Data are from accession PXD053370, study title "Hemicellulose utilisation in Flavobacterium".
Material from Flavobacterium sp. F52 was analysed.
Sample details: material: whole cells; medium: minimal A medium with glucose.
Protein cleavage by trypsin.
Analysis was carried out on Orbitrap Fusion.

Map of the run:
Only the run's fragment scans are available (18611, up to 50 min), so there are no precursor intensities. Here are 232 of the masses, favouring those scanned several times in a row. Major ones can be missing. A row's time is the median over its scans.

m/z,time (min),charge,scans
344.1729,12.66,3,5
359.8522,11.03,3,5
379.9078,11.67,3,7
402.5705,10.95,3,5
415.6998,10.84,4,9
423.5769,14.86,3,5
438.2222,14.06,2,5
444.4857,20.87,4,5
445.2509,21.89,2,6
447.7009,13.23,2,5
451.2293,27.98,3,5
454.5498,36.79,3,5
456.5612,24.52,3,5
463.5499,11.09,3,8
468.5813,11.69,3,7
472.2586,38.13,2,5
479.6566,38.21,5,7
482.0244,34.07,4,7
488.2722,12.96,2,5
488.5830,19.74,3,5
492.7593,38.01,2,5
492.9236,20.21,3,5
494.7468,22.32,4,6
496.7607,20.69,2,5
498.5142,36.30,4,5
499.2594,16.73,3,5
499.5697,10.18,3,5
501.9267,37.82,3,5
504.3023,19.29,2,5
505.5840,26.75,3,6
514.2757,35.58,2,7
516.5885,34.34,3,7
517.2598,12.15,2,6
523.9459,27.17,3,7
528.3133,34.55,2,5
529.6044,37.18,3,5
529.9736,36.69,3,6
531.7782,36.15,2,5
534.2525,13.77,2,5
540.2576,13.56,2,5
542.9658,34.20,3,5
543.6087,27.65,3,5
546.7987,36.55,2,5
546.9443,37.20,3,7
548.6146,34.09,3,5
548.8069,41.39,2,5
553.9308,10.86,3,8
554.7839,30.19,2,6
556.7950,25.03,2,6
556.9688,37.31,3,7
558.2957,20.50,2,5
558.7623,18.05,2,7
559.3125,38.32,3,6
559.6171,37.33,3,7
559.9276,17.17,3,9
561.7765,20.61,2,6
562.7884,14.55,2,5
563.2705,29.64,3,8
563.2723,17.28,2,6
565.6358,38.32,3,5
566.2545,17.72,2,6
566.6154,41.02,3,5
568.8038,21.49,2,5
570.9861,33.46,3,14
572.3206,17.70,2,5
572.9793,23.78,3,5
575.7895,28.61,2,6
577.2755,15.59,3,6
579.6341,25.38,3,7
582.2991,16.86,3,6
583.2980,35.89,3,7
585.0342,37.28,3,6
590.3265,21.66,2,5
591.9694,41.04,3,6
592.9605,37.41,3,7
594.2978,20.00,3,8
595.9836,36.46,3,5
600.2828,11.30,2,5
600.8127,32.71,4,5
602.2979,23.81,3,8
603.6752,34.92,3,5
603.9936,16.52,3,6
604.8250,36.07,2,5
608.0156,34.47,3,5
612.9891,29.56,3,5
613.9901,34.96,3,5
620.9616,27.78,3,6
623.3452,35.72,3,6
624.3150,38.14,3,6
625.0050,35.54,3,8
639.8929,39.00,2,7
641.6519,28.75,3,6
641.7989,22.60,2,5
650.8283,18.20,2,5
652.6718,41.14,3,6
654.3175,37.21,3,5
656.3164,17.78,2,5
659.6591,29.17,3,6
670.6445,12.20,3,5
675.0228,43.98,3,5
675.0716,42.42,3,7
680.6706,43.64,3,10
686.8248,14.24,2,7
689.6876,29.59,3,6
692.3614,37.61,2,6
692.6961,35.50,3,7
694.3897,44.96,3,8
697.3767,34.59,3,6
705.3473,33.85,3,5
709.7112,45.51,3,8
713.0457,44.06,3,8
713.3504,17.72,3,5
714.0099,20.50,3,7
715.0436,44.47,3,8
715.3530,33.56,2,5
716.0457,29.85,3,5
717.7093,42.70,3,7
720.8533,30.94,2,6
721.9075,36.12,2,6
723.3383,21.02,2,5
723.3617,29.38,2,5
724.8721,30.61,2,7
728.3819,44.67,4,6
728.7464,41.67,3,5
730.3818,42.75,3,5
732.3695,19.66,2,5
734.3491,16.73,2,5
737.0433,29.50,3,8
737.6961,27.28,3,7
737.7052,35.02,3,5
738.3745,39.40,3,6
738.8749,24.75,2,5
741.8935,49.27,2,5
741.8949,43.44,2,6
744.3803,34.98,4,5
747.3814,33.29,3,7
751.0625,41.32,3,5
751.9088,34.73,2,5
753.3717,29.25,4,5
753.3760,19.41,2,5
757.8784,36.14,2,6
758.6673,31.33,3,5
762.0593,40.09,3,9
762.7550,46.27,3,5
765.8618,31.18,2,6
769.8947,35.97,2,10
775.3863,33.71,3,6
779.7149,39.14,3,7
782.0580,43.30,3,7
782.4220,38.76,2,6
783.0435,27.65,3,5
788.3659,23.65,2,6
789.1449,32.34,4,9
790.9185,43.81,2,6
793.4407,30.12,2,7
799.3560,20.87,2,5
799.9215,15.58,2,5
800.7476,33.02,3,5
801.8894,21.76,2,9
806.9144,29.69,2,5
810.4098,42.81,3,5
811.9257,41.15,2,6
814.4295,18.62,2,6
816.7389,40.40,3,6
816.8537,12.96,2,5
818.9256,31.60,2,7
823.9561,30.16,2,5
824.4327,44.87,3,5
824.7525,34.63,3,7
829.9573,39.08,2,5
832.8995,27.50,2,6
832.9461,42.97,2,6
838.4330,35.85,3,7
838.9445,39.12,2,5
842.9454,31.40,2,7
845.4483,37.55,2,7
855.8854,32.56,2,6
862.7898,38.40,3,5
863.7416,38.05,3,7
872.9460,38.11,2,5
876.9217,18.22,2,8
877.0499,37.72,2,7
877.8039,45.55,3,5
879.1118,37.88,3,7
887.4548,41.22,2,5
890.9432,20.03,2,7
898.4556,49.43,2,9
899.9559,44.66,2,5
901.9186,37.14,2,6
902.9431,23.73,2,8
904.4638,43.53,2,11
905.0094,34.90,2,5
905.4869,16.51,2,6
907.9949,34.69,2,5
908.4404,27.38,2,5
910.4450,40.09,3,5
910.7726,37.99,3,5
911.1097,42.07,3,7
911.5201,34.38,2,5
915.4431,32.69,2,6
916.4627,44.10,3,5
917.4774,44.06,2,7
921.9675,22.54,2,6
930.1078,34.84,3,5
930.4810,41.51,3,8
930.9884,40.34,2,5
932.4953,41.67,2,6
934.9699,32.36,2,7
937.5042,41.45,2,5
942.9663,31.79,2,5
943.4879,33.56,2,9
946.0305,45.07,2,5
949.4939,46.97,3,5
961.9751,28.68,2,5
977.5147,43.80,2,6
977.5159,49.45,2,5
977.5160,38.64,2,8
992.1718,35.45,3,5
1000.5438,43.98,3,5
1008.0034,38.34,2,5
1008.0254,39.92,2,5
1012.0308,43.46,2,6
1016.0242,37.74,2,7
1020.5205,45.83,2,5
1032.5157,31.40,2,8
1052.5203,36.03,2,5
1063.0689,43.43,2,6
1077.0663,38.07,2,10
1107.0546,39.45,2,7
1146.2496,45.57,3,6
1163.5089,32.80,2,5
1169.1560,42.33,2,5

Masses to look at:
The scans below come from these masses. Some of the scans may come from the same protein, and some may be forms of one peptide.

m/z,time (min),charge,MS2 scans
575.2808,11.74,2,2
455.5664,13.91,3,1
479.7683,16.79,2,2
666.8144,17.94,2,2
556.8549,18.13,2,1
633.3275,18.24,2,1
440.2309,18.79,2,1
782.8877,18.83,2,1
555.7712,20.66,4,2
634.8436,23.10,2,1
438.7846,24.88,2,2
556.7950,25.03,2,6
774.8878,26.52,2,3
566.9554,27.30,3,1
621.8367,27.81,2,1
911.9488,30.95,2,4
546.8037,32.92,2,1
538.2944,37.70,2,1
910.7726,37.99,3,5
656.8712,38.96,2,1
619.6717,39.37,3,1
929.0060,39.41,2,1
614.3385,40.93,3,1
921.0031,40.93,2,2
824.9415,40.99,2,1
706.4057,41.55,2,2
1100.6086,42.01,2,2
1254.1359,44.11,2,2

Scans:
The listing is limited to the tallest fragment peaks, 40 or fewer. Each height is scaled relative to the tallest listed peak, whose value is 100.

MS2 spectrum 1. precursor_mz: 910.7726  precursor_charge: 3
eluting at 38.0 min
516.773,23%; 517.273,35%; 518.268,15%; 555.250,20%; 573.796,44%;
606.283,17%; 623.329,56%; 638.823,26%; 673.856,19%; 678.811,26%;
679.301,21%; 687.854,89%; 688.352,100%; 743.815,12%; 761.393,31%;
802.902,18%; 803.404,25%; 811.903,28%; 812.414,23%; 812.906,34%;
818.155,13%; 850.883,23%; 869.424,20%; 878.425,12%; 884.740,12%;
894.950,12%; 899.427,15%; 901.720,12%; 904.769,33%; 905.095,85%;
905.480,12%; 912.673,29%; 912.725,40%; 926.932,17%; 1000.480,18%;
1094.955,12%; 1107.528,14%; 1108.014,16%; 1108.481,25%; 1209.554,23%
Fragment assignments: nothing assigned
Match: no confident match

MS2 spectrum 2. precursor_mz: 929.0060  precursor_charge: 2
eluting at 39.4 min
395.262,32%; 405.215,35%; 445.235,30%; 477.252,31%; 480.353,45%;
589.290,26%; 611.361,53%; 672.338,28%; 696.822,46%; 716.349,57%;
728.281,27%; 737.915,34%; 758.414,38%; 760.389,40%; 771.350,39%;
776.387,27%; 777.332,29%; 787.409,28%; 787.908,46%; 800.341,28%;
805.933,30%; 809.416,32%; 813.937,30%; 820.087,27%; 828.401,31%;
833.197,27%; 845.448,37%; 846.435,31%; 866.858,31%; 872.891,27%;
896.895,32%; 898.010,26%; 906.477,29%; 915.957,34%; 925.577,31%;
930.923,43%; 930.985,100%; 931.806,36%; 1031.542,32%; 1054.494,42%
Fragment assignments: 611.361: y5
Match: LQVSIFM(ox)SPINVHVTR (toss-up) / MSTLTKPNHMGRKISR (long shot)
From: Phosphatidylserine decarboxylase (NU08_3853, A0A444VTY4, Flavobacterium anhuiense), if the peptide is right

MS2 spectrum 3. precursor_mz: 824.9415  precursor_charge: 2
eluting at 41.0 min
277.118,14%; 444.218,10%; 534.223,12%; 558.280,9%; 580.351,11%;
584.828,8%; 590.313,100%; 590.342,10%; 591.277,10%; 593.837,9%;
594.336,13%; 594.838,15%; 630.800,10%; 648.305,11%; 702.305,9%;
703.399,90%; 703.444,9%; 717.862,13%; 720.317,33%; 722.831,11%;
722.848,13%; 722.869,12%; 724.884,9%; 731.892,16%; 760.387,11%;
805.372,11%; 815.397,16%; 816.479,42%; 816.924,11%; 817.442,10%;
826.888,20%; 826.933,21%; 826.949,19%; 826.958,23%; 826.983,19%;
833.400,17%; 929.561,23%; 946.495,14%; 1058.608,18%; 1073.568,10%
Fragment assignments: 590.313: y5 | 703.399: y6 +I | 816.479: y7 +L | 929.561: y8 +L | 1058.608: y9 +E | 593.837: y10(2+) +Q | 731.892: y12(2+) +FE | 591.277: b5 | 720.317: b6 +E | 833.400: b7 +L | 946.495: b8 +L | 584.828: y10-18(2+) | 702.305: b6-18 | 815.397: b7-18 | 277.118: FE internal | 594.336: y10(2+) M+1 | 594.838: y10(2+) M+2
Match: SVFEQELLISQDLK (near certain)

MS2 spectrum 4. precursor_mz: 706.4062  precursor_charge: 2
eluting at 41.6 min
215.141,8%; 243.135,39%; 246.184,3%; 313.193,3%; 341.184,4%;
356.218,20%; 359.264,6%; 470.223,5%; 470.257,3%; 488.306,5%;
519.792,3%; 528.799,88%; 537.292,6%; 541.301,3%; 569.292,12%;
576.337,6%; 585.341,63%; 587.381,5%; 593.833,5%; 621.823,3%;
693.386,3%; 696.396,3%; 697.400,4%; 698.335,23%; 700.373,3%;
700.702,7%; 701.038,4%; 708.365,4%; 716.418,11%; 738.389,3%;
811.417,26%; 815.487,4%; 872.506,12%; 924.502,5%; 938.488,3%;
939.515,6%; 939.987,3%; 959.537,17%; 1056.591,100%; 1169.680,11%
Fragment assignments: 246.184: y2 +KV | 359.264: y3 +I | 488.306: y4 +E | 587.381: y5 +V | 716.418: y6 +E | 815.487: y7 +V | 872.506: y8 +G | 959.537: y9 +S | 1056.591: y10 +P | 528.799: y10(2+) | 1169.680: y11 +L | 585.341: y11(2+) | 243.135: b2 +LE | 356.218: b3 +L | 696.396: b7 | 924.502: b9 +EV | 519.792: y10-18(2+) | 576.337: y11-18(2+) | 215.141: a2 | 697.400: p-18(2+) | 341.184: PSGV internal | 470.223: PSGVE internal | 569.292: PSGVEV internal
Match: LELPSGVEVEIKV (near certain)
From: Small ribosomal subunit protein uS10 (rpsJ, A0ABY0LZJ7, Flavobacterium anhuiense)

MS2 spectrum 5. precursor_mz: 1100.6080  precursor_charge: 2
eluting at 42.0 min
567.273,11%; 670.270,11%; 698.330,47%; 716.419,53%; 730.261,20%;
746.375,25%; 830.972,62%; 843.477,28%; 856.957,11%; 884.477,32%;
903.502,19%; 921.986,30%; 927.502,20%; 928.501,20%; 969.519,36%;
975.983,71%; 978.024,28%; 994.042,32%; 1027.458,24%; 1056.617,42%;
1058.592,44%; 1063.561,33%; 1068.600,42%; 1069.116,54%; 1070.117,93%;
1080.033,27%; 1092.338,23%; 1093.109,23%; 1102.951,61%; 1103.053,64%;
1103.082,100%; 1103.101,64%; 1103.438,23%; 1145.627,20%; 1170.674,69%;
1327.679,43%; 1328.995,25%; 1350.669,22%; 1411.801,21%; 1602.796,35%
Fragment assignments: 716.419: y6 | 1411.801: y13 | 856.957: b16(2+) | 978.024: b18(2+) +EI | 927.502: y17-17(2+) | 884.477: b8-18 | 969.519: b18-17(2+)
Match: TIDALM(ox)KLELPSGVEVEIKV (toss-up)
From: Small ribosomal subunit protein uS10 (rpsJ, A0ABY0LZJ7, Flavobacterium anhuiense), if the peptide is right

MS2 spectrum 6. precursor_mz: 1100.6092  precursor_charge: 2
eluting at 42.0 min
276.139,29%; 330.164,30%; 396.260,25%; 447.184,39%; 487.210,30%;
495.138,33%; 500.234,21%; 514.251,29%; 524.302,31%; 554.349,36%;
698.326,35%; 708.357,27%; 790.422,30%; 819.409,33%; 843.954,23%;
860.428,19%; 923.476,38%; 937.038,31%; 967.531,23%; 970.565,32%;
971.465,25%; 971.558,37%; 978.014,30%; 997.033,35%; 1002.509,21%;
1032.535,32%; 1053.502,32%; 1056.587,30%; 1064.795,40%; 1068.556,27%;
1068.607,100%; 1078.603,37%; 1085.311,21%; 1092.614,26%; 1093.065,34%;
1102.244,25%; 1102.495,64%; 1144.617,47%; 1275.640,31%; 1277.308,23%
Fragment assignments: 1056.587: y10 | 330.164: b3 +TID | 1144.617: b10 | 978.014: b18(2+) | 1068.607: p-64(2+)
Match: TIDALM(ox)KLELPSGVEVEIKV (toss-up)
From: Small ribosomal subunit protein uS10 (rpsJ, A0ABY0LZJ7, Flavobacterium anhuiense), if the peptide is right

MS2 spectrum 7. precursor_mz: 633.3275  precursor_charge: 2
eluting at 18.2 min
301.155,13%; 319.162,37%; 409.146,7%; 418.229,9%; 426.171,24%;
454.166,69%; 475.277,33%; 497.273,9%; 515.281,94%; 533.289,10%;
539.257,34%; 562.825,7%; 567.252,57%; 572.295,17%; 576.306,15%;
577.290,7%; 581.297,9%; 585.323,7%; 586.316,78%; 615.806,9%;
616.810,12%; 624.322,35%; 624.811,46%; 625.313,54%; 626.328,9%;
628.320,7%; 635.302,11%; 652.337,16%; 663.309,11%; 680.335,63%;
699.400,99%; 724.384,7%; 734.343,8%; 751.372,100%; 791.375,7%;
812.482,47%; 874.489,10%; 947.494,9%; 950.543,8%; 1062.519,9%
Fragment assignments: 319.162: y3 +DGK | 418.229: y4 +V | 515.281: y5 +P | 586.316: y6 +A | 699.400: y7 +L | 812.482: y8 +I | 475.277: y9(2+) +H | 576.306: y11(2+) +SD | 454.166: b4 | 567.252: b5 +I | 680.335: b6 +L | 751.372: b7 +A | 947.494: b9 +PV | 1062.519: b10 +D | 301.155: y3-18 | 497.273: y5-18 | 663.309: b6-17 | 734.343: b7-17 | 426.171: a4 | 539.257: a5 | 652.337: a6 | 624.322: p-18(2+) | 624.811: p-17(2+) | 625.313: p-17(2+) M+1
Match: NSDHILAPVDGK (near certain)
From: Phosphatidylserine decarboxylase (NU08_3853, A0A444VTY4, Flavobacterium anhuiense)

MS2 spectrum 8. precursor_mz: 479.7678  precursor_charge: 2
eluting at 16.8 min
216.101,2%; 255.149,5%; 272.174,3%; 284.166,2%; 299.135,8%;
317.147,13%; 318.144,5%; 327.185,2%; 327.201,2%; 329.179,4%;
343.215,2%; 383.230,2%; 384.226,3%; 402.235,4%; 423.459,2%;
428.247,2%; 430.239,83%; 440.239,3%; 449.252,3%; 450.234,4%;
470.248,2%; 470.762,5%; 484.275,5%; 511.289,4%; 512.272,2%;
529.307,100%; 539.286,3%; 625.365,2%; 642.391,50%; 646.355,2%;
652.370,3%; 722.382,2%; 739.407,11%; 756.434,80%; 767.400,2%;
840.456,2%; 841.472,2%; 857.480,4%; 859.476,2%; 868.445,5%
Fragment assignments: 272.174: y2 +PR | 343.215: y3 +A | 430.239: y4 +S | 642.391: y6 +LV | 756.434: y7 +N | 857.480: y8 +T | 317.147: b3 +TTN | 529.307: b5 +LV | 255.149: y2-17 | 625.365: y6-17 | 739.407: y7-17 | 840.456: y8-17 | 299.135: b3-18 | 511.289: b5-18 | 512.272: b5-17 | 767.400: b8-17 | 470.762: p-18(2+) | 327.201: NLV internal | 329.179: TNL internal | 428.247: TNLV internal
Match: TTNLVSAPR (near certain)

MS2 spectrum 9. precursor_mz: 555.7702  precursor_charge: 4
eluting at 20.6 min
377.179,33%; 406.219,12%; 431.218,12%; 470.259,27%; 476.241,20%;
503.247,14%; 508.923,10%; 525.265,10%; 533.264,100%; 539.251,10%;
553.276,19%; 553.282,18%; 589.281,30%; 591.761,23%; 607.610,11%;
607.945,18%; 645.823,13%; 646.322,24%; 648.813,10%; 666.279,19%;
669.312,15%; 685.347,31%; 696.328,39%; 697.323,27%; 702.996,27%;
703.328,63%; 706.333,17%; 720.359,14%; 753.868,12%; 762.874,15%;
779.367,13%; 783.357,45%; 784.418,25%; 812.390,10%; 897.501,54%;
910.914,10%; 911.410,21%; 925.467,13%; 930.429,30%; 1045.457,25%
Fragment assignments: 377.179: y3 +SDR | 476.241: y4 +V | 533.264: y5 +G | 696.328: y6 +Y | 783.357: y7 +S | 930.429: y8 +F | 1045.457: y9 +D | 591.761: y10(2+) +H | 910.914: y16(2+) | 607.610: y16(3+) | 669.312: y18(3+) +GK | 702.996: y19(3+) +T | 925.467: b9 | 645.823: b12(2+) +IHD | 762.874: b14(2+) +FS | 508.923: b14(3+) | 753.868: b14-18(2+) | 607.945: y16(3+) M+1 | 703.328: y19(3+) M+1 | 911.410: y16(2+) M+1
Match: LTGKHETASIHDFSYGVSDR (near certain)
Probably co-isolated: TILVSQPEPK [z=2] - 470.259: y4 | 685.347: y6 | 784.418: y7 | 897.501: y8

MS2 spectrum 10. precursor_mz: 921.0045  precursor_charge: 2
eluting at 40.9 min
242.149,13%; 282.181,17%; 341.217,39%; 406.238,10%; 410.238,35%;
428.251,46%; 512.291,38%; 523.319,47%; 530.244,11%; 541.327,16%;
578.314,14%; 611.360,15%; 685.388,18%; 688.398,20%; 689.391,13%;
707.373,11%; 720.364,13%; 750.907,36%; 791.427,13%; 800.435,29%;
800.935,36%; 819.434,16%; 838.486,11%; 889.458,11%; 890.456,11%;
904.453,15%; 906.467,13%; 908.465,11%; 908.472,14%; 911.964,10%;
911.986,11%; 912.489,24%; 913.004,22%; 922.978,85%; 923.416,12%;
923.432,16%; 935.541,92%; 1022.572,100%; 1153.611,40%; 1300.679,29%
Fragment assignments: 512.291: y4 | 611.360: y5 +V | 838.486: y7 +IN | 935.541: y8 +P | 1022.572: y9 +S | 1153.611: y10 +M | 1300.679: y11 +F | 750.907: y13(2+) +SI | 800.435: y14(2+) +V | 242.149: b2 +LQ | 341.217: b3 +V | 428.251: b4 +S | 541.327: b5 +I | 688.398: b6 +F | 819.434: b7 +M | 906.467: b8 +S | 791.427: y14-18(2+) | 410.238: b4-18 | 523.319: b5-18 | 912.489: p-17(2+) | 800.935: y14(2+) M+1
Match: LQVSIFMSPINVHVTR (near certain)
From: Phosphatidylserine decarboxylase (NU08_3853, A0A444VTY4, Flavobacterium anhuiense)

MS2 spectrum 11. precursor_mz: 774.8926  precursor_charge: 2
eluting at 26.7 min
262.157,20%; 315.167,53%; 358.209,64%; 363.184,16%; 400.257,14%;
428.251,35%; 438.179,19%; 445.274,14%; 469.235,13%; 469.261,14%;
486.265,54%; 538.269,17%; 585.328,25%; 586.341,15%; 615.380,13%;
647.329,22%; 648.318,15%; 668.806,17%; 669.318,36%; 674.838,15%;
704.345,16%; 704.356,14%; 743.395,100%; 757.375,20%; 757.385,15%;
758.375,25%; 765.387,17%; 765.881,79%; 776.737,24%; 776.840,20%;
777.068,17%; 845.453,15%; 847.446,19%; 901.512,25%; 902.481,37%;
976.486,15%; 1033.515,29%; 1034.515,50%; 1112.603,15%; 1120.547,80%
Fragment assignments: 358.209: y3 +PNK | 486.265: y4 +Q | 585.328: y5 +V | 845.453: y7 +M(ox)I | 902.481: y8 +G | 1033.515: y9 +M | 1120.547: y10 +S | 668.806: y12(2+) +SE | 469.235: y4-17 | 765.881: p-18(2+)
Match: LVSESMGM(ox)IVQPNK (near certain)
From: 2-isopropylmalate synthase (SAMN02927916_2037, A0ABY0LNF0, Flavobacterium anhuiense)

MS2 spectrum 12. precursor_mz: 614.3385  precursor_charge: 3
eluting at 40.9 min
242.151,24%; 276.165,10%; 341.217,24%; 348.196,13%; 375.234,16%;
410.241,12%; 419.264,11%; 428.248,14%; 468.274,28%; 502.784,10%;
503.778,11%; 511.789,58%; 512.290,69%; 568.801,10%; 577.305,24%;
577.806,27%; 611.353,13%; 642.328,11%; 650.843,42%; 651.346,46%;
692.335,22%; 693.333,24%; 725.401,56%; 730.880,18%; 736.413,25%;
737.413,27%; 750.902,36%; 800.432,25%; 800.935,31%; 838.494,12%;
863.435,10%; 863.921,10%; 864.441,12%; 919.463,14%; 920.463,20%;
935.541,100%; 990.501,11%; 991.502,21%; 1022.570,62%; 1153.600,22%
Same neutral mass as scan 10, at another charge and at about the same time. Recurring here: scan 10's y4, y5, y7, y8, y9, y10, y13(2+) and y14(2+).
Fragment assignments: 276.165: y2 +TR | 375.234: y3 +V | 512.290: y4 +H | 611.353: y5 +V | 725.401: y6 +N | 838.494: y7 +I | 935.541: y8 +P | 468.274: y8(2+) | 1022.570: y9 +S | 511.789: y9(2+) | 1153.600: y10 +M | 577.305: y10(2+) | 650.843: y11(2+) +F | 750.902: y13(2+) +SI | 800.432: y14(2+) +V | 242.151: b2 +LQ | 341.217: b3 +V | 428.248: b4 +S | 502.784: y9-18(2+) | 568.801: y10-17(2+) | 642.328: y11-17(2+) | 410.241: b4-18 | 577.806: y10(2+) M+1 | 651.346: y11(2+) M+1 | 800.935: y14(2+) M+1
Match: LQVSIFMSPINVHVTR (near certain)
From: Phosphatidylserine decarboxylase (NU08_3853, A0A444VTY4, Flavobacterium anhuiense)
Probably co-isolated: FHAPVIAIAGGLGSFEPR [z=3] - 692.335: y6 | 736.413: b7 | 919.463: y9 | 990.501: y10

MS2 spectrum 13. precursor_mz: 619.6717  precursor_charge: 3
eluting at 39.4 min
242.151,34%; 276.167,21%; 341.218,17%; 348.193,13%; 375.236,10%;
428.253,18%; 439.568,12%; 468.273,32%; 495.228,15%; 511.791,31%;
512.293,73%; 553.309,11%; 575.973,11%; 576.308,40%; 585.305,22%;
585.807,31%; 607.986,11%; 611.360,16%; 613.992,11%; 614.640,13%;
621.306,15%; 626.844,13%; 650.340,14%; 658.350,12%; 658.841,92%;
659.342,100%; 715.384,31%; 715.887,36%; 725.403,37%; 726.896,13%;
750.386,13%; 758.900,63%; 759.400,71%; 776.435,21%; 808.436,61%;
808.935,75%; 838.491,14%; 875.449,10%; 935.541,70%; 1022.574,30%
Against scan 10, this peptide measures about 16.00 Da heavier. Recurring here: scan 10's b2, b3, b4, y4, y5, y7, y8 and y9. Moved by the same mass, divided by the ion's charge: that scan's y13(2+) to 758.900, y14(2+) to 808.436.
Fragment assignments: 276.167: y2 +TR | 375.236: y3 +V | 512.293: y4 +H | 611.360: y5 +V | 725.403: y6 +N | 838.491: y7 +I | 935.541: y8 +P | 468.273: y8(2+) | 1022.574: y9 +S | 511.791: y9(2+) | 585.305: y10(2+) +M(ox) | 658.841: y11(2+) +F | 715.384: y12(2+) +I | 758.900: y13(2+) +S | 808.436: y14(2+) +V | 242.151: b2 +LQ | 341.218: b3 +V | 428.253: b4 +S | 553.309: y10-64(2+) | 576.308: y10-18(2+) | 626.844: y11-64(2+) | 726.896: y13-64(2+) | 750.386: y13-17(2+) | 776.435: y14-64(2+) | 613.992: p-17(3+) | 348.193: SIF internal | 495.228: SIFM(ox) internal | 585.807: y10(2+) M+1 | 659.342: y11(2+) M+1 | 715.887: y12(2+) M+1 | 759.400: y13(2+) M+1 | 808.935: y14(2+) M+1
Match: LQVSIFM(ox)SPINVHVTR (near certain)
From: Phosphatidylserine decarboxylase (NU08_3853, A0A444VTY4, Flavobacterium anhuiense)

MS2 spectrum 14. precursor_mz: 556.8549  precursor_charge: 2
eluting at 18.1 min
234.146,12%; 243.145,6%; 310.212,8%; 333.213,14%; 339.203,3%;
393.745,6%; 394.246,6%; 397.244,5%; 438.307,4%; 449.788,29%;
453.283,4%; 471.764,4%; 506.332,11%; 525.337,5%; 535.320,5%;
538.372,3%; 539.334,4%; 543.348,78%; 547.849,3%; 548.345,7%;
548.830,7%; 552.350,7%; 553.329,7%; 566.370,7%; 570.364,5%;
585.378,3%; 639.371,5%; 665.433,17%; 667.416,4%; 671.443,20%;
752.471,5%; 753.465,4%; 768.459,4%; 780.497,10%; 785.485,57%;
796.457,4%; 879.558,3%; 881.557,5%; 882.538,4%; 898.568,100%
Fragment assignments: 234.146: y2 +SK | 333.213: y3 +V | 543.348: y5 +PI | 671.443: y6 +K | 785.485: y7 +N | 898.568: y8 +L | 449.788: y8(2+) | 506.332: y9(2+) +I | 570.364: b5 | 667.416: b6 +P | 780.497: b7 +I | 879.558: b8 +V | 525.337: y5-18 | 768.459: y7-17 | 881.557: y8-17 | 310.212: b3-18 | 552.350: b5-18 | 553.329: b5-17 | 547.849: p-18(2+) | 548.345: p-17(2+) | 243.145: NK internal | 397.244: PIVS internal | 438.307: KPIV internal | 453.283: LNKP internal
Match: TILNKPIVSK (near certain)
From: Phosphohexomutase (NU08_4374, A0A444VSL6, Flavobacterium anhuiense)

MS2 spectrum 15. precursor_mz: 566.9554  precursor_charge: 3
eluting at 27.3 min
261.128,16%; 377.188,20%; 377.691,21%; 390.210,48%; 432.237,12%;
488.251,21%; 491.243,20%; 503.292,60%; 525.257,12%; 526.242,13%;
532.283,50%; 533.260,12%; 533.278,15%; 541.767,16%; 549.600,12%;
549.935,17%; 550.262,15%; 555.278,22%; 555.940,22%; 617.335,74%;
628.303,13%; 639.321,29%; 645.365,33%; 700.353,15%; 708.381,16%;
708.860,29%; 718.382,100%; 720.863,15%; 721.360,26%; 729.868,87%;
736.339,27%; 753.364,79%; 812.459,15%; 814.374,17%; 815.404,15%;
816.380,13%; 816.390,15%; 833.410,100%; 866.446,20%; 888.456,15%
Fragment assignments: 390.210: y3 +NTR | 503.292: y4 +I | 617.335: y5 +N | 718.382: y6 +T | 833.410: y7 +D | 526.242: b4 | 639.321: b5 +L | 753.364: b6 +N | 377.188: b6(2+) | 866.446: b7 +L | 491.243: b8(2+) +D | 541.767: b9(2+) +T | 815.404: y7-18 | 816.380: y7-17 | 708.860: y12-17(2+) | 736.339: b6-17 | 533.260: b9-17(2+) | 488.251: PYLN internal
Match: QHPYLNLDTNINTR (near certain)
From: 2-isopropylmalate synthase (SAMN02927916_2037, A0ABY0LNF0, Flavobacterium anhuiense)

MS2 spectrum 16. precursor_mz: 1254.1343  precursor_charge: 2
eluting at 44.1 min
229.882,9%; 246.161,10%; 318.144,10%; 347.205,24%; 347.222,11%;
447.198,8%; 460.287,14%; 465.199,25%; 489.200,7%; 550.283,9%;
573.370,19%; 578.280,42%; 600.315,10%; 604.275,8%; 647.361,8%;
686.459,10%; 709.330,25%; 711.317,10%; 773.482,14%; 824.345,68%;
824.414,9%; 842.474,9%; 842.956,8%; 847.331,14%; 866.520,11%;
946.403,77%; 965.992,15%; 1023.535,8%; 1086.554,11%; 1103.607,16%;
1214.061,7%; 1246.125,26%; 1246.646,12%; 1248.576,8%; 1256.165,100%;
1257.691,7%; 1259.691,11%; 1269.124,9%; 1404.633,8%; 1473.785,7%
Fragment assignments: 347.205: y3 +TAR | 460.287: y4 +L | 573.370: y5 +I | 686.459: y6 +I | 773.482: y7 +S | 1103.607: y10 +NES | 1259.691: y12 +GV | 1473.785: y14 +DV | 842.474: y16(2+) +PL | 1086.554: y20(2+) | 465.199: b4 | 578.280: b5 +I | 709.330: b6 +M | 824.345: b7 +D | 1248.576: b11 | 318.144: b3-18 | 550.283: a5 | 489.200: EIMD internal
Match: ATYEIMDPLDVGVNESSIILTAR (near certain)
From: 2-isopropylmalate synthase (SAMN02927916_2037, A0ABY0LNF0, Flavobacterium anhuiense)

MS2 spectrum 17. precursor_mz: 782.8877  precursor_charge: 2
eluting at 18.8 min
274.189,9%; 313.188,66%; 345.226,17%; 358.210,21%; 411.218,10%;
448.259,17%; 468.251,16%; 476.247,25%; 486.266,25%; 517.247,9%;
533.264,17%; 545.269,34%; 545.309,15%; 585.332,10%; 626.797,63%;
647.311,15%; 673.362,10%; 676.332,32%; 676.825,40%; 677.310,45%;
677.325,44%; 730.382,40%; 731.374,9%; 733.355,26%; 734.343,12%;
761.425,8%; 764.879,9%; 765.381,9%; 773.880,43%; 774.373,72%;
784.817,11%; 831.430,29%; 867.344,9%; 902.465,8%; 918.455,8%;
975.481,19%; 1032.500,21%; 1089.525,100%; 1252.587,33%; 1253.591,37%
Against scan 11, this peptide measures about 15.99 Da heavier. The peaks in common include scan 11's y3, y4, y5 and y8.
Fragment assignments: 358.210: y3 +PNK | 486.266: y4 +Q | 585.332: y5 +V | 902.465: y8 +GM(ox)I | 676.825: y12(2+) | 867.344: b8 | 468.251: y4-18 | 1032.500: y9-17 | 411.218: b4-18 | 773.880: p-18(2+) | 774.373: p-17(2+) | 677.325: y12(2+) M+1
Match: LVSESM(ox)GM(ox)IVQPNK (very likely)
From: 2-isopropylmalate synthase (SAMN02927916_2037, A0ABY0LNF0, Flavobacterium anhuiense)

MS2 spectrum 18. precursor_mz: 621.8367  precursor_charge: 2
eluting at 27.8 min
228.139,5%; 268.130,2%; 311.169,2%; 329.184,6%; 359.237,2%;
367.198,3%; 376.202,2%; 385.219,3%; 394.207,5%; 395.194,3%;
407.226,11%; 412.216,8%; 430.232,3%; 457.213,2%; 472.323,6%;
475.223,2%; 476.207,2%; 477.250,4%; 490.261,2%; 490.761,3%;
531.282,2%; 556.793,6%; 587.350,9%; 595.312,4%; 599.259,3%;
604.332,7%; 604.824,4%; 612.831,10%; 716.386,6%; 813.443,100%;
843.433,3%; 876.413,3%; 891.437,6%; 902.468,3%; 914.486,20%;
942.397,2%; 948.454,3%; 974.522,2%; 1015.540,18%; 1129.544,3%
Fragment assignments: 359.237: y3 +IAR | 472.323: y4 +I | 587.350: y5 +D | 716.386: y6 +E | 813.443: y7 +P | 407.226: y7(2+) | 914.486: y8 +T | 1015.540: y9 +T | 228.139: b2 +LN | 329.184: b3 +T | 430.232: b4 +T | 556.793: y10-17(2+) | 311.169: b3-18 | 412.216: b4-18 | 612.831: p-18(2+)
Match: LNTTPEDIIAR (near certain)
From: a variant or close relative of 2-isopropylmalate synthase (SAMN02927916_2037, A0ABY0LNF0, Flavobacterium anhuiense)

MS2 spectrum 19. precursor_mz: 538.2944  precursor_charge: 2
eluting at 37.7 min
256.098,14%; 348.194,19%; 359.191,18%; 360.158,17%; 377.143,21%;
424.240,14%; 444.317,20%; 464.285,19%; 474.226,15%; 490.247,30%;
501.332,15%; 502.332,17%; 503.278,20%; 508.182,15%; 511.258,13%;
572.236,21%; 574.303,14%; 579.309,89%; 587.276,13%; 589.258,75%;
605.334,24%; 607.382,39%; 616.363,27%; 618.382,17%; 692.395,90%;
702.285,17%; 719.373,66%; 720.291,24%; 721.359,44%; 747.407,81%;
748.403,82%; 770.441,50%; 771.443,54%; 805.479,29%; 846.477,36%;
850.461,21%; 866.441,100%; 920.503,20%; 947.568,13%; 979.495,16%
Fragment assignments: 444.317: y4 | 607.382: y5 +Y | 770.441: y6 +Y
Match: TGFYYIALK (toss-up) / TGFYYIAIK (toss-up)
From: Acyltransferase (BWK62_10090, A0A246G9F8, Flavobacterium columnare)

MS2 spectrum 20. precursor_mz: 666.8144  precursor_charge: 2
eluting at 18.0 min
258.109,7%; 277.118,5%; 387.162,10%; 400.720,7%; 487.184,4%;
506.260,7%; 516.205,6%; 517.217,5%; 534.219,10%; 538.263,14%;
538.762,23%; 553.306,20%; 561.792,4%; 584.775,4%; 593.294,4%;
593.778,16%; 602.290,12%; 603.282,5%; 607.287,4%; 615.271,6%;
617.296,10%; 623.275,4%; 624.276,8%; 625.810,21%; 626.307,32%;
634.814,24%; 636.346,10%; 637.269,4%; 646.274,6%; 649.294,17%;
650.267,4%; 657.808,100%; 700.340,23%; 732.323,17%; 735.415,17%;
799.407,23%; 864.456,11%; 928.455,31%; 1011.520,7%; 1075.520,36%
Fragment assignments: 553.306: y4 | 700.340: y5 +M(ox) | 799.407: y6 +V | 928.455: y7 +E | 1075.520: y8 +F | 538.263: y8(2+) | 602.290: y9(2+) +Q | 258.109: b2 +EQ | 534.219: b4 +FE | 636.346: y5-64 | 735.415: y6-64 | 864.456: y7-64 | 1011.520: y8-64 | 506.260: y8-64(2+) | 593.294: y9-18(2+) | 593.778: y9-17(2+) | 387.162: b3-18 | 516.205: b4-18 | 615.271: b5-18 | 634.814: p-64(2+) | 657.808: p-18(2+) | 277.118: FE internal
Match: EQFEVM(ox)SYKR (near certain)
From: Small ribosomal subunit protein uS10 (rpsJ, A0ABY0LZJ7, Flavobacterium anhuiense)

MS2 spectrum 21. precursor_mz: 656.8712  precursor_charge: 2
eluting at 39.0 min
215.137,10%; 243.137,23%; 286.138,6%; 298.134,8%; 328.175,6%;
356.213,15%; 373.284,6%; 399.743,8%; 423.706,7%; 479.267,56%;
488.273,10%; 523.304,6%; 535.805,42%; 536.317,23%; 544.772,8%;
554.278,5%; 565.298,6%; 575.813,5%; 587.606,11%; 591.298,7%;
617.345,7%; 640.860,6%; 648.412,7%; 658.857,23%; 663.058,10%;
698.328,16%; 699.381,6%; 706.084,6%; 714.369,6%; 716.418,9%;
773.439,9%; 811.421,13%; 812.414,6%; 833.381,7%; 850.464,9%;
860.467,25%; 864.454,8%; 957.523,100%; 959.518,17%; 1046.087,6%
Against scan 4, this peptide measures about 99.07 Da lighter. The peaks in common include that scan's b2 and b3. Shifted by that mass: that scan's y6 to 617.345 (y5 here), y7 to 716.418 (y6 here), y8 to 773.439 (y7 here), y9 to 860.467 (y8 here), y10 to 957.523 (y9 here).
Fragment assignments: 617.345: y5 | 716.418: y6 +V | 773.439: y7 +G | 860.467: y8 +S | 957.523: y9 +P | 479.267: y9(2+) | 535.805: y10(2+) +L | 243.137: b2 +LE | 356.213: b3 +L | 699.381: y6-17 | 215.137: a2 | 286.138: GVE internal
Match: LELPSGVEVEIK (near certain)
From: Small ribosomal subunit protein uS10 (rpsJ, A0ABY0LZJ7, Flavobacterium anhuiense)

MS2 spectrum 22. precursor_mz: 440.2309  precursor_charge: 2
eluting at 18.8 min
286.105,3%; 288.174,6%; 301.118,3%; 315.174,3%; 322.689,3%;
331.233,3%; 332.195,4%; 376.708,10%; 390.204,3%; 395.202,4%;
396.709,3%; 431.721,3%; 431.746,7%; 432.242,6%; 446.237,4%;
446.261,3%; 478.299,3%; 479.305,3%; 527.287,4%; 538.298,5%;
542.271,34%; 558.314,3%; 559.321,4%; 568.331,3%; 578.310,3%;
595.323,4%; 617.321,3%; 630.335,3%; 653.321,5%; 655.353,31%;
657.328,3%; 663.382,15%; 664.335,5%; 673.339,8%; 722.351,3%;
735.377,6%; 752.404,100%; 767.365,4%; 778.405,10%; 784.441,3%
Fragment assignments: 331.233: y3 +LAK | 478.299: y4 +F | 663.382: y6 +NA | 332.195: y6(2+) | 778.405: y7 +D | 431.721: p-17(2+)
Match: TDNAFLAK (very likely)
From: 2-isopropylmalate synthase (SAMN02927916_2037, A0ABY0LNF0, Flavobacterium anhuiense)

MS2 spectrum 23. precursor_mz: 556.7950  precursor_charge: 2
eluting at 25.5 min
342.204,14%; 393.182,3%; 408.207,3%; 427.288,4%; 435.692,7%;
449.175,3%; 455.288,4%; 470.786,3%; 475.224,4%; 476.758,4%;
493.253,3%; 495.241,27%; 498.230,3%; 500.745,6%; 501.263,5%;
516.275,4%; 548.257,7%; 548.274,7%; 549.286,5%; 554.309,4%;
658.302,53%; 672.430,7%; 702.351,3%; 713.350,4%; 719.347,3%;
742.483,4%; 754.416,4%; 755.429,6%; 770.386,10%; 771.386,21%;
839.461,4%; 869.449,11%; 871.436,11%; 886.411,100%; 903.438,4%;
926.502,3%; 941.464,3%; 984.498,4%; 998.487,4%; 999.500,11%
Fragment assignments: 408.207: y4 | 495.241: y5 +S | 658.302: y6 +Y | 771.386: y7 +I | 886.411: y8 +D | 999.500: y9 +L | 342.204: b3 +LLD | 455.288: b4 +I | 427.288: a4 | 548.274: p-17(2+)
Match: LLDIYSSSSK (toss-up) / LIDIYSSSSK (toss-up)
From: Small ribosomal subunit protein uS10 (rpsJ, A0ABY0LZJ7, Flavobacterium anhuiense)

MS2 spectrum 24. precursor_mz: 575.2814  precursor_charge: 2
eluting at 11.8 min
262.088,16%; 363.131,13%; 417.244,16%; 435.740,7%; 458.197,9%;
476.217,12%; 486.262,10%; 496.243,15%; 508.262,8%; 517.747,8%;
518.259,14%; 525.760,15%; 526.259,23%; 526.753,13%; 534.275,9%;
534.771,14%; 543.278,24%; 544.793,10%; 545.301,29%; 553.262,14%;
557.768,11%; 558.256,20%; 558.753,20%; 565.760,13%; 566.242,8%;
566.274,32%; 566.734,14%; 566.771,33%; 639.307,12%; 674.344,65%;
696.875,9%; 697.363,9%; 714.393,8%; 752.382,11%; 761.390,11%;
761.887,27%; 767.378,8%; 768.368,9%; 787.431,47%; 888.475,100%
Fragment assignments: 417.244: y4 | 545.301: y5 +Q | 674.344: y6 +E | 787.431: y7 +I | 888.475: y8 +T | 518.259: y9(2+) +M(ox) | 262.088: b2 +NM(ox) | 363.131: b3 +T | 476.217: b4 +I | 435.740: y8-18(2+) | 486.262: y9-64(2+) | 543.278: p-64(2+) | 566.274: p-18(2+) | 566.771: p-17(2+)
Match: NM(ox)TIEQQAAK (near certain)

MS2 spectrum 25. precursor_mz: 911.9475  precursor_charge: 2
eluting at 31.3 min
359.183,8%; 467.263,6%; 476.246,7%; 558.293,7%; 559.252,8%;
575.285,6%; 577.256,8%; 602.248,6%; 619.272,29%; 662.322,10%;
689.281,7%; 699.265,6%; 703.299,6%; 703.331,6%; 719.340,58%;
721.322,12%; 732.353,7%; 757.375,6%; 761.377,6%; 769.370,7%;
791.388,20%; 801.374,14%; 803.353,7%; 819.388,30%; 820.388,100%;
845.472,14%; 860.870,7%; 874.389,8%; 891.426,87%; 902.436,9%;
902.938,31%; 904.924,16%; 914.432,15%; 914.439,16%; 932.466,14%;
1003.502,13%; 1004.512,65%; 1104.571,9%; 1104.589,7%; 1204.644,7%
Fragment assignments: 575.285: y5 | 662.322: y6 +S | 719.340: y7 +G | 820.388: y8 +T | 891.426: y9 +A | 1004.512: y10 +I | 619.272: b5 | 819.388: b7 +TV | 932.466: b8 +I | 1003.502: b9 +A | 1104.571: b10 +T | 803.353: y8-17 | 874.389: y9-17 | 602.248: b5-17 | 703.299: b6-17 | 801.374: b7-18 | 791.388: a7 | 902.938: p-18(2+)
Match: LENFDTVIATGSNNTAR (very likely)

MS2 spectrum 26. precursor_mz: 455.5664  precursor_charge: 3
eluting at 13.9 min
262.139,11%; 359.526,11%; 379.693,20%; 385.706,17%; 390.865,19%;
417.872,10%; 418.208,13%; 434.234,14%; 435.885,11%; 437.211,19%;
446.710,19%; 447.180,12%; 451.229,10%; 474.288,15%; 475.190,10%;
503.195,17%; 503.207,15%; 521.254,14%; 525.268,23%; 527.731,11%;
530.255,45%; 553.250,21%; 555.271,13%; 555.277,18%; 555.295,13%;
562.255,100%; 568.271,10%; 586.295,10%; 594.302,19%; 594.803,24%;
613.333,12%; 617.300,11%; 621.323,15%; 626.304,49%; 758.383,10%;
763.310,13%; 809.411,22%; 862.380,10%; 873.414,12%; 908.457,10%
Fragment assignments: 262.139: y2 +DK | 474.288: y4 +LV | 621.323: y5 +M(ox) | 758.383: y6 +H | 379.693: y6(2+) | 873.414: y7 +D | 437.211: y7(2+) | 562.255: y9(2+) +SY | 626.304: y10(2+) +K | 417.872: y10(3+) | 809.411: y7-64 | 530.255: y9-64(2+) | 553.250: y9-18(2+) | 594.302: y10-64(2+) | 617.300: y10-18(2+) | 434.234: p-64(3+) | 418.208: y10(3+) M+1 | 594.803: y10-64(2+) M+1
Match: LKSYDHM(ox)LVDK (near certain)
From: Small ribosomal subunit protein uS10 (rpsJ, A0ABY0LZJ7, Flavobacterium anhuiense)

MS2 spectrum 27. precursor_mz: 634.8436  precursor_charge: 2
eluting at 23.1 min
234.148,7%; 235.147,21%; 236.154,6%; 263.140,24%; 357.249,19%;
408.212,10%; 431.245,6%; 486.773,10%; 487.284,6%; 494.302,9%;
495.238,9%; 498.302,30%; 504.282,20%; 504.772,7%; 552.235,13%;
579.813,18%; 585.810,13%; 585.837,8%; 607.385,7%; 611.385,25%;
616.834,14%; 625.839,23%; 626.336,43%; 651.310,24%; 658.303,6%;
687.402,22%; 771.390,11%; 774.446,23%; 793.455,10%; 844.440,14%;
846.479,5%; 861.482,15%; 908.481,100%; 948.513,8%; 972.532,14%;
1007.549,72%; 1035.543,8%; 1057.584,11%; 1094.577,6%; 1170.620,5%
Fragment assignments: 408.212: y4 | 495.238: y5 +S | 658.303: y6 +Y | 771.390: y7 +I | 498.302: b4 | 611.385: b5 +I | 774.446: b6 +Y | 861.482: b7 +S | 431.245: b7(2+) | 948.513: b8 +S | 1035.543: b9 +S | 1094.577: y10-18 | 1007.549: a9 | 625.839: p-18(2+) | 626.336: p-17(2+)
Match: RLLDIYSSSSK (toss-up) / RLIDIYSSSSK (toss-up)
From: Small ribosomal subunit protein uS10 (rpsJ, A0ABY0LZJ7, Flavobacterium anhuiense)

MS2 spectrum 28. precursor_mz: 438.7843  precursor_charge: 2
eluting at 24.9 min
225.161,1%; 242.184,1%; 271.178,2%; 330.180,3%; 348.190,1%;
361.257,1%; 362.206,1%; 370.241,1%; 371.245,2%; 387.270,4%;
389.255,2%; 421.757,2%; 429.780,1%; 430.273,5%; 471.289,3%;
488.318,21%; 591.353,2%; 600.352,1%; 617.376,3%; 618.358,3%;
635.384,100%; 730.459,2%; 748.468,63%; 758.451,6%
Fragment assignments: 387.270: y3 +VLR | 488.318: y4 +T | 635.384: y5 +F | 748.468: y6 +I | 242.184: b2 +KI | 389.255: b3 +F | 271.178: y2-17 | 370.241: y3-17 | 471.289: y4-17 | 617.376: y5-18 | 618.358: y5-17 | 730.459: y6-18 | 225.161: b2-17 | 371.245: b3-18 | 361.257: a3 | 429.780: p-18(2+) | 430.273: p-17(2+) | 330.180: FTV-18 internal | 348.190: FTV internal | 362.206: IFT internal
Match: KIFTVLR (toss-up) / KLFTVLR (toss-up)
From: Small ribosomal subunit protein uS10 (rpsJ, A0ABY0LZJ7, Flavobacterium anhuiense)

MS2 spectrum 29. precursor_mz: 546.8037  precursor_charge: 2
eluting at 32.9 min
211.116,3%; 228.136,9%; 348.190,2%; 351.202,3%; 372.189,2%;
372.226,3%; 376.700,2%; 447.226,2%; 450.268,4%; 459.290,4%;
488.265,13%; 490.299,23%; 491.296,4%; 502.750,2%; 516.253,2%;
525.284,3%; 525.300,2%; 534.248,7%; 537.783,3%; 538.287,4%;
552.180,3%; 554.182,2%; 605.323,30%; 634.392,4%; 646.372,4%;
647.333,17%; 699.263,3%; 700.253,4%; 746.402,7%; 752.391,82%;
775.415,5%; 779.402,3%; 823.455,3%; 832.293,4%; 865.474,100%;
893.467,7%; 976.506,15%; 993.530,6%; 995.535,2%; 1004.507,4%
Fragment assignments: 490.299: y4 | 605.323: y5 +D | 752.391: y6 +F | 376.700: y6(2+) | 865.474: y7 +I | 993.530: y8 +Q | 228.136: b2 +VQ | 372.226: y3-17 | 976.506: y8-17 | 488.265: y8-18(2+) | 538.287: p-17(2+)
Match: VQIFDTTLR (near certain)
From: 2-isopropylmalate synthase (SAMN02927916_2037, A0ABY0LNF0, Flavobacterium anhuiense)
Probably co-isolated: SLFVLGESNK [z=2] - 348.190: b3 | 534.248: y5 | 647.333: y6 | 746.402: b7 | 893.467: y8

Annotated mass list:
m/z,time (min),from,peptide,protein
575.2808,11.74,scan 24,NM(ox)TIEQQAAK,-
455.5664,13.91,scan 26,LKSYDHM(ox)LVDK,rpsJ
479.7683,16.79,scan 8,TTNLVSAPR,-
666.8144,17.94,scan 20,EQFEVM(ox)SYKR,rpsJ
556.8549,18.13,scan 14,TILNKPIVSK,Phosphohexomutase (A0A444VSL6)
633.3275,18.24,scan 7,NSDHILAPVDGK,Phosphatidylserine decarboxylase (A0A444VTY4)
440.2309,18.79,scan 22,TDNAFLAK,2-isopropylmalate synthase (A0ABY0LNF0)
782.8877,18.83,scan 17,LVSESM(ox)GM(ox)IVQPNK,2-isopropylmalate synthase (A0ABY0LNF0)
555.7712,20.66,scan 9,LTGKHETASIHDFSYGVSDR,-
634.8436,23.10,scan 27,RLLDIYSSSSK (I or L uncertain),rpsJ
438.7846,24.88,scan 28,KIFTVLR (I or L uncertain),rpsJ
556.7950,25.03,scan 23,LLDIYSSSSK (I or L uncertain),rpsJ
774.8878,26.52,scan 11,LVSESMGM(ox)IVQPNK,2-isopropylmalate synthase (A0ABY0LNF0)
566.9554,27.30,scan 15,QHPYLNLDTNINTR,2-isopropylmalate synthase (A0ABY0LNF0)
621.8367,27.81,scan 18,LNTTPEDIIAR,a variant or close relative of 2-isopropylmalate synthase (A0ABY0LNF0)
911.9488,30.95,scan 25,LENFDTVIATGSNNTAR,-
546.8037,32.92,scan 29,VQIFDTTLR,2-isopropylmalate synthase (A0ABY0LNF0)
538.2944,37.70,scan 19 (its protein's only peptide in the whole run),TGFYYIALK (I or L uncertain),Acyltransferase (A0A246G9F8) (rests on one peptide)
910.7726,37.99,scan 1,unknown,-
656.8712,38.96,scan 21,LELPSGVEVEIK,rpsJ
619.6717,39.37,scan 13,LQVSIFM(ox)SPINVHVTR,Phosphatidylserine decarboxylase (A0A444VTY4)
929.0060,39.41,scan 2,LQVSIFM(ox)SPINVHVTR (uncertain),"Phosphatidylserine decarboxylase (A0A444VTY4), if the peptide is right"
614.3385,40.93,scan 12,LQVSIFMSPINVHVTR,Phosphatidylserine decarboxylase (A0A444VTY4)
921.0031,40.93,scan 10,LQVSIFMSPINVHVTR,Phosphatidylserine decarboxylase (A0A444VTY4)
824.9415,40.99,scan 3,SVFEQELLISQDLK,-
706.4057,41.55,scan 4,LELPSGVEVEIKV,rpsJ
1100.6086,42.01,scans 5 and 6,TIDALM(ox)KLELPSGVEVEIKV (uncertain),"rpsJ, if the peptide is right"
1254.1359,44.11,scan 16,ATYEIMDPLDVGVNESSIILTAR,2-isopropylmalate synthase (A0ABY0LNF0)

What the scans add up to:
- Scans 4, 20, 21, 23, 26, 27 and 28: 7 peptides of Small ribosomal subunit protein uS10 (rpsJ, A0ABY0LZJ7, Flavobacterium anhuiense). These scans cover residues 9-19, 46-52, 62-81 and 89-101 of its 101 residues. Scans 5 and 6 may belong here too.
- Scans 7, 10, 12 and 13: 2 peptides of Phosphatidylserine decarboxylase (NU08_3853, A0A444VTY4, Flavobacterium anhuiense). These scans cover residues 62-73 and 91-106 of its 217 residues. Scan 2 may belong here too.
- Scans 11, 15, 16, 17, 18, 22 and 29: 6 peptides of 2-isopropylmalate synthase (SAMN02927916_2037, A0ABY0LNF0, Flavobacterium anhuiense) or of its close relatives.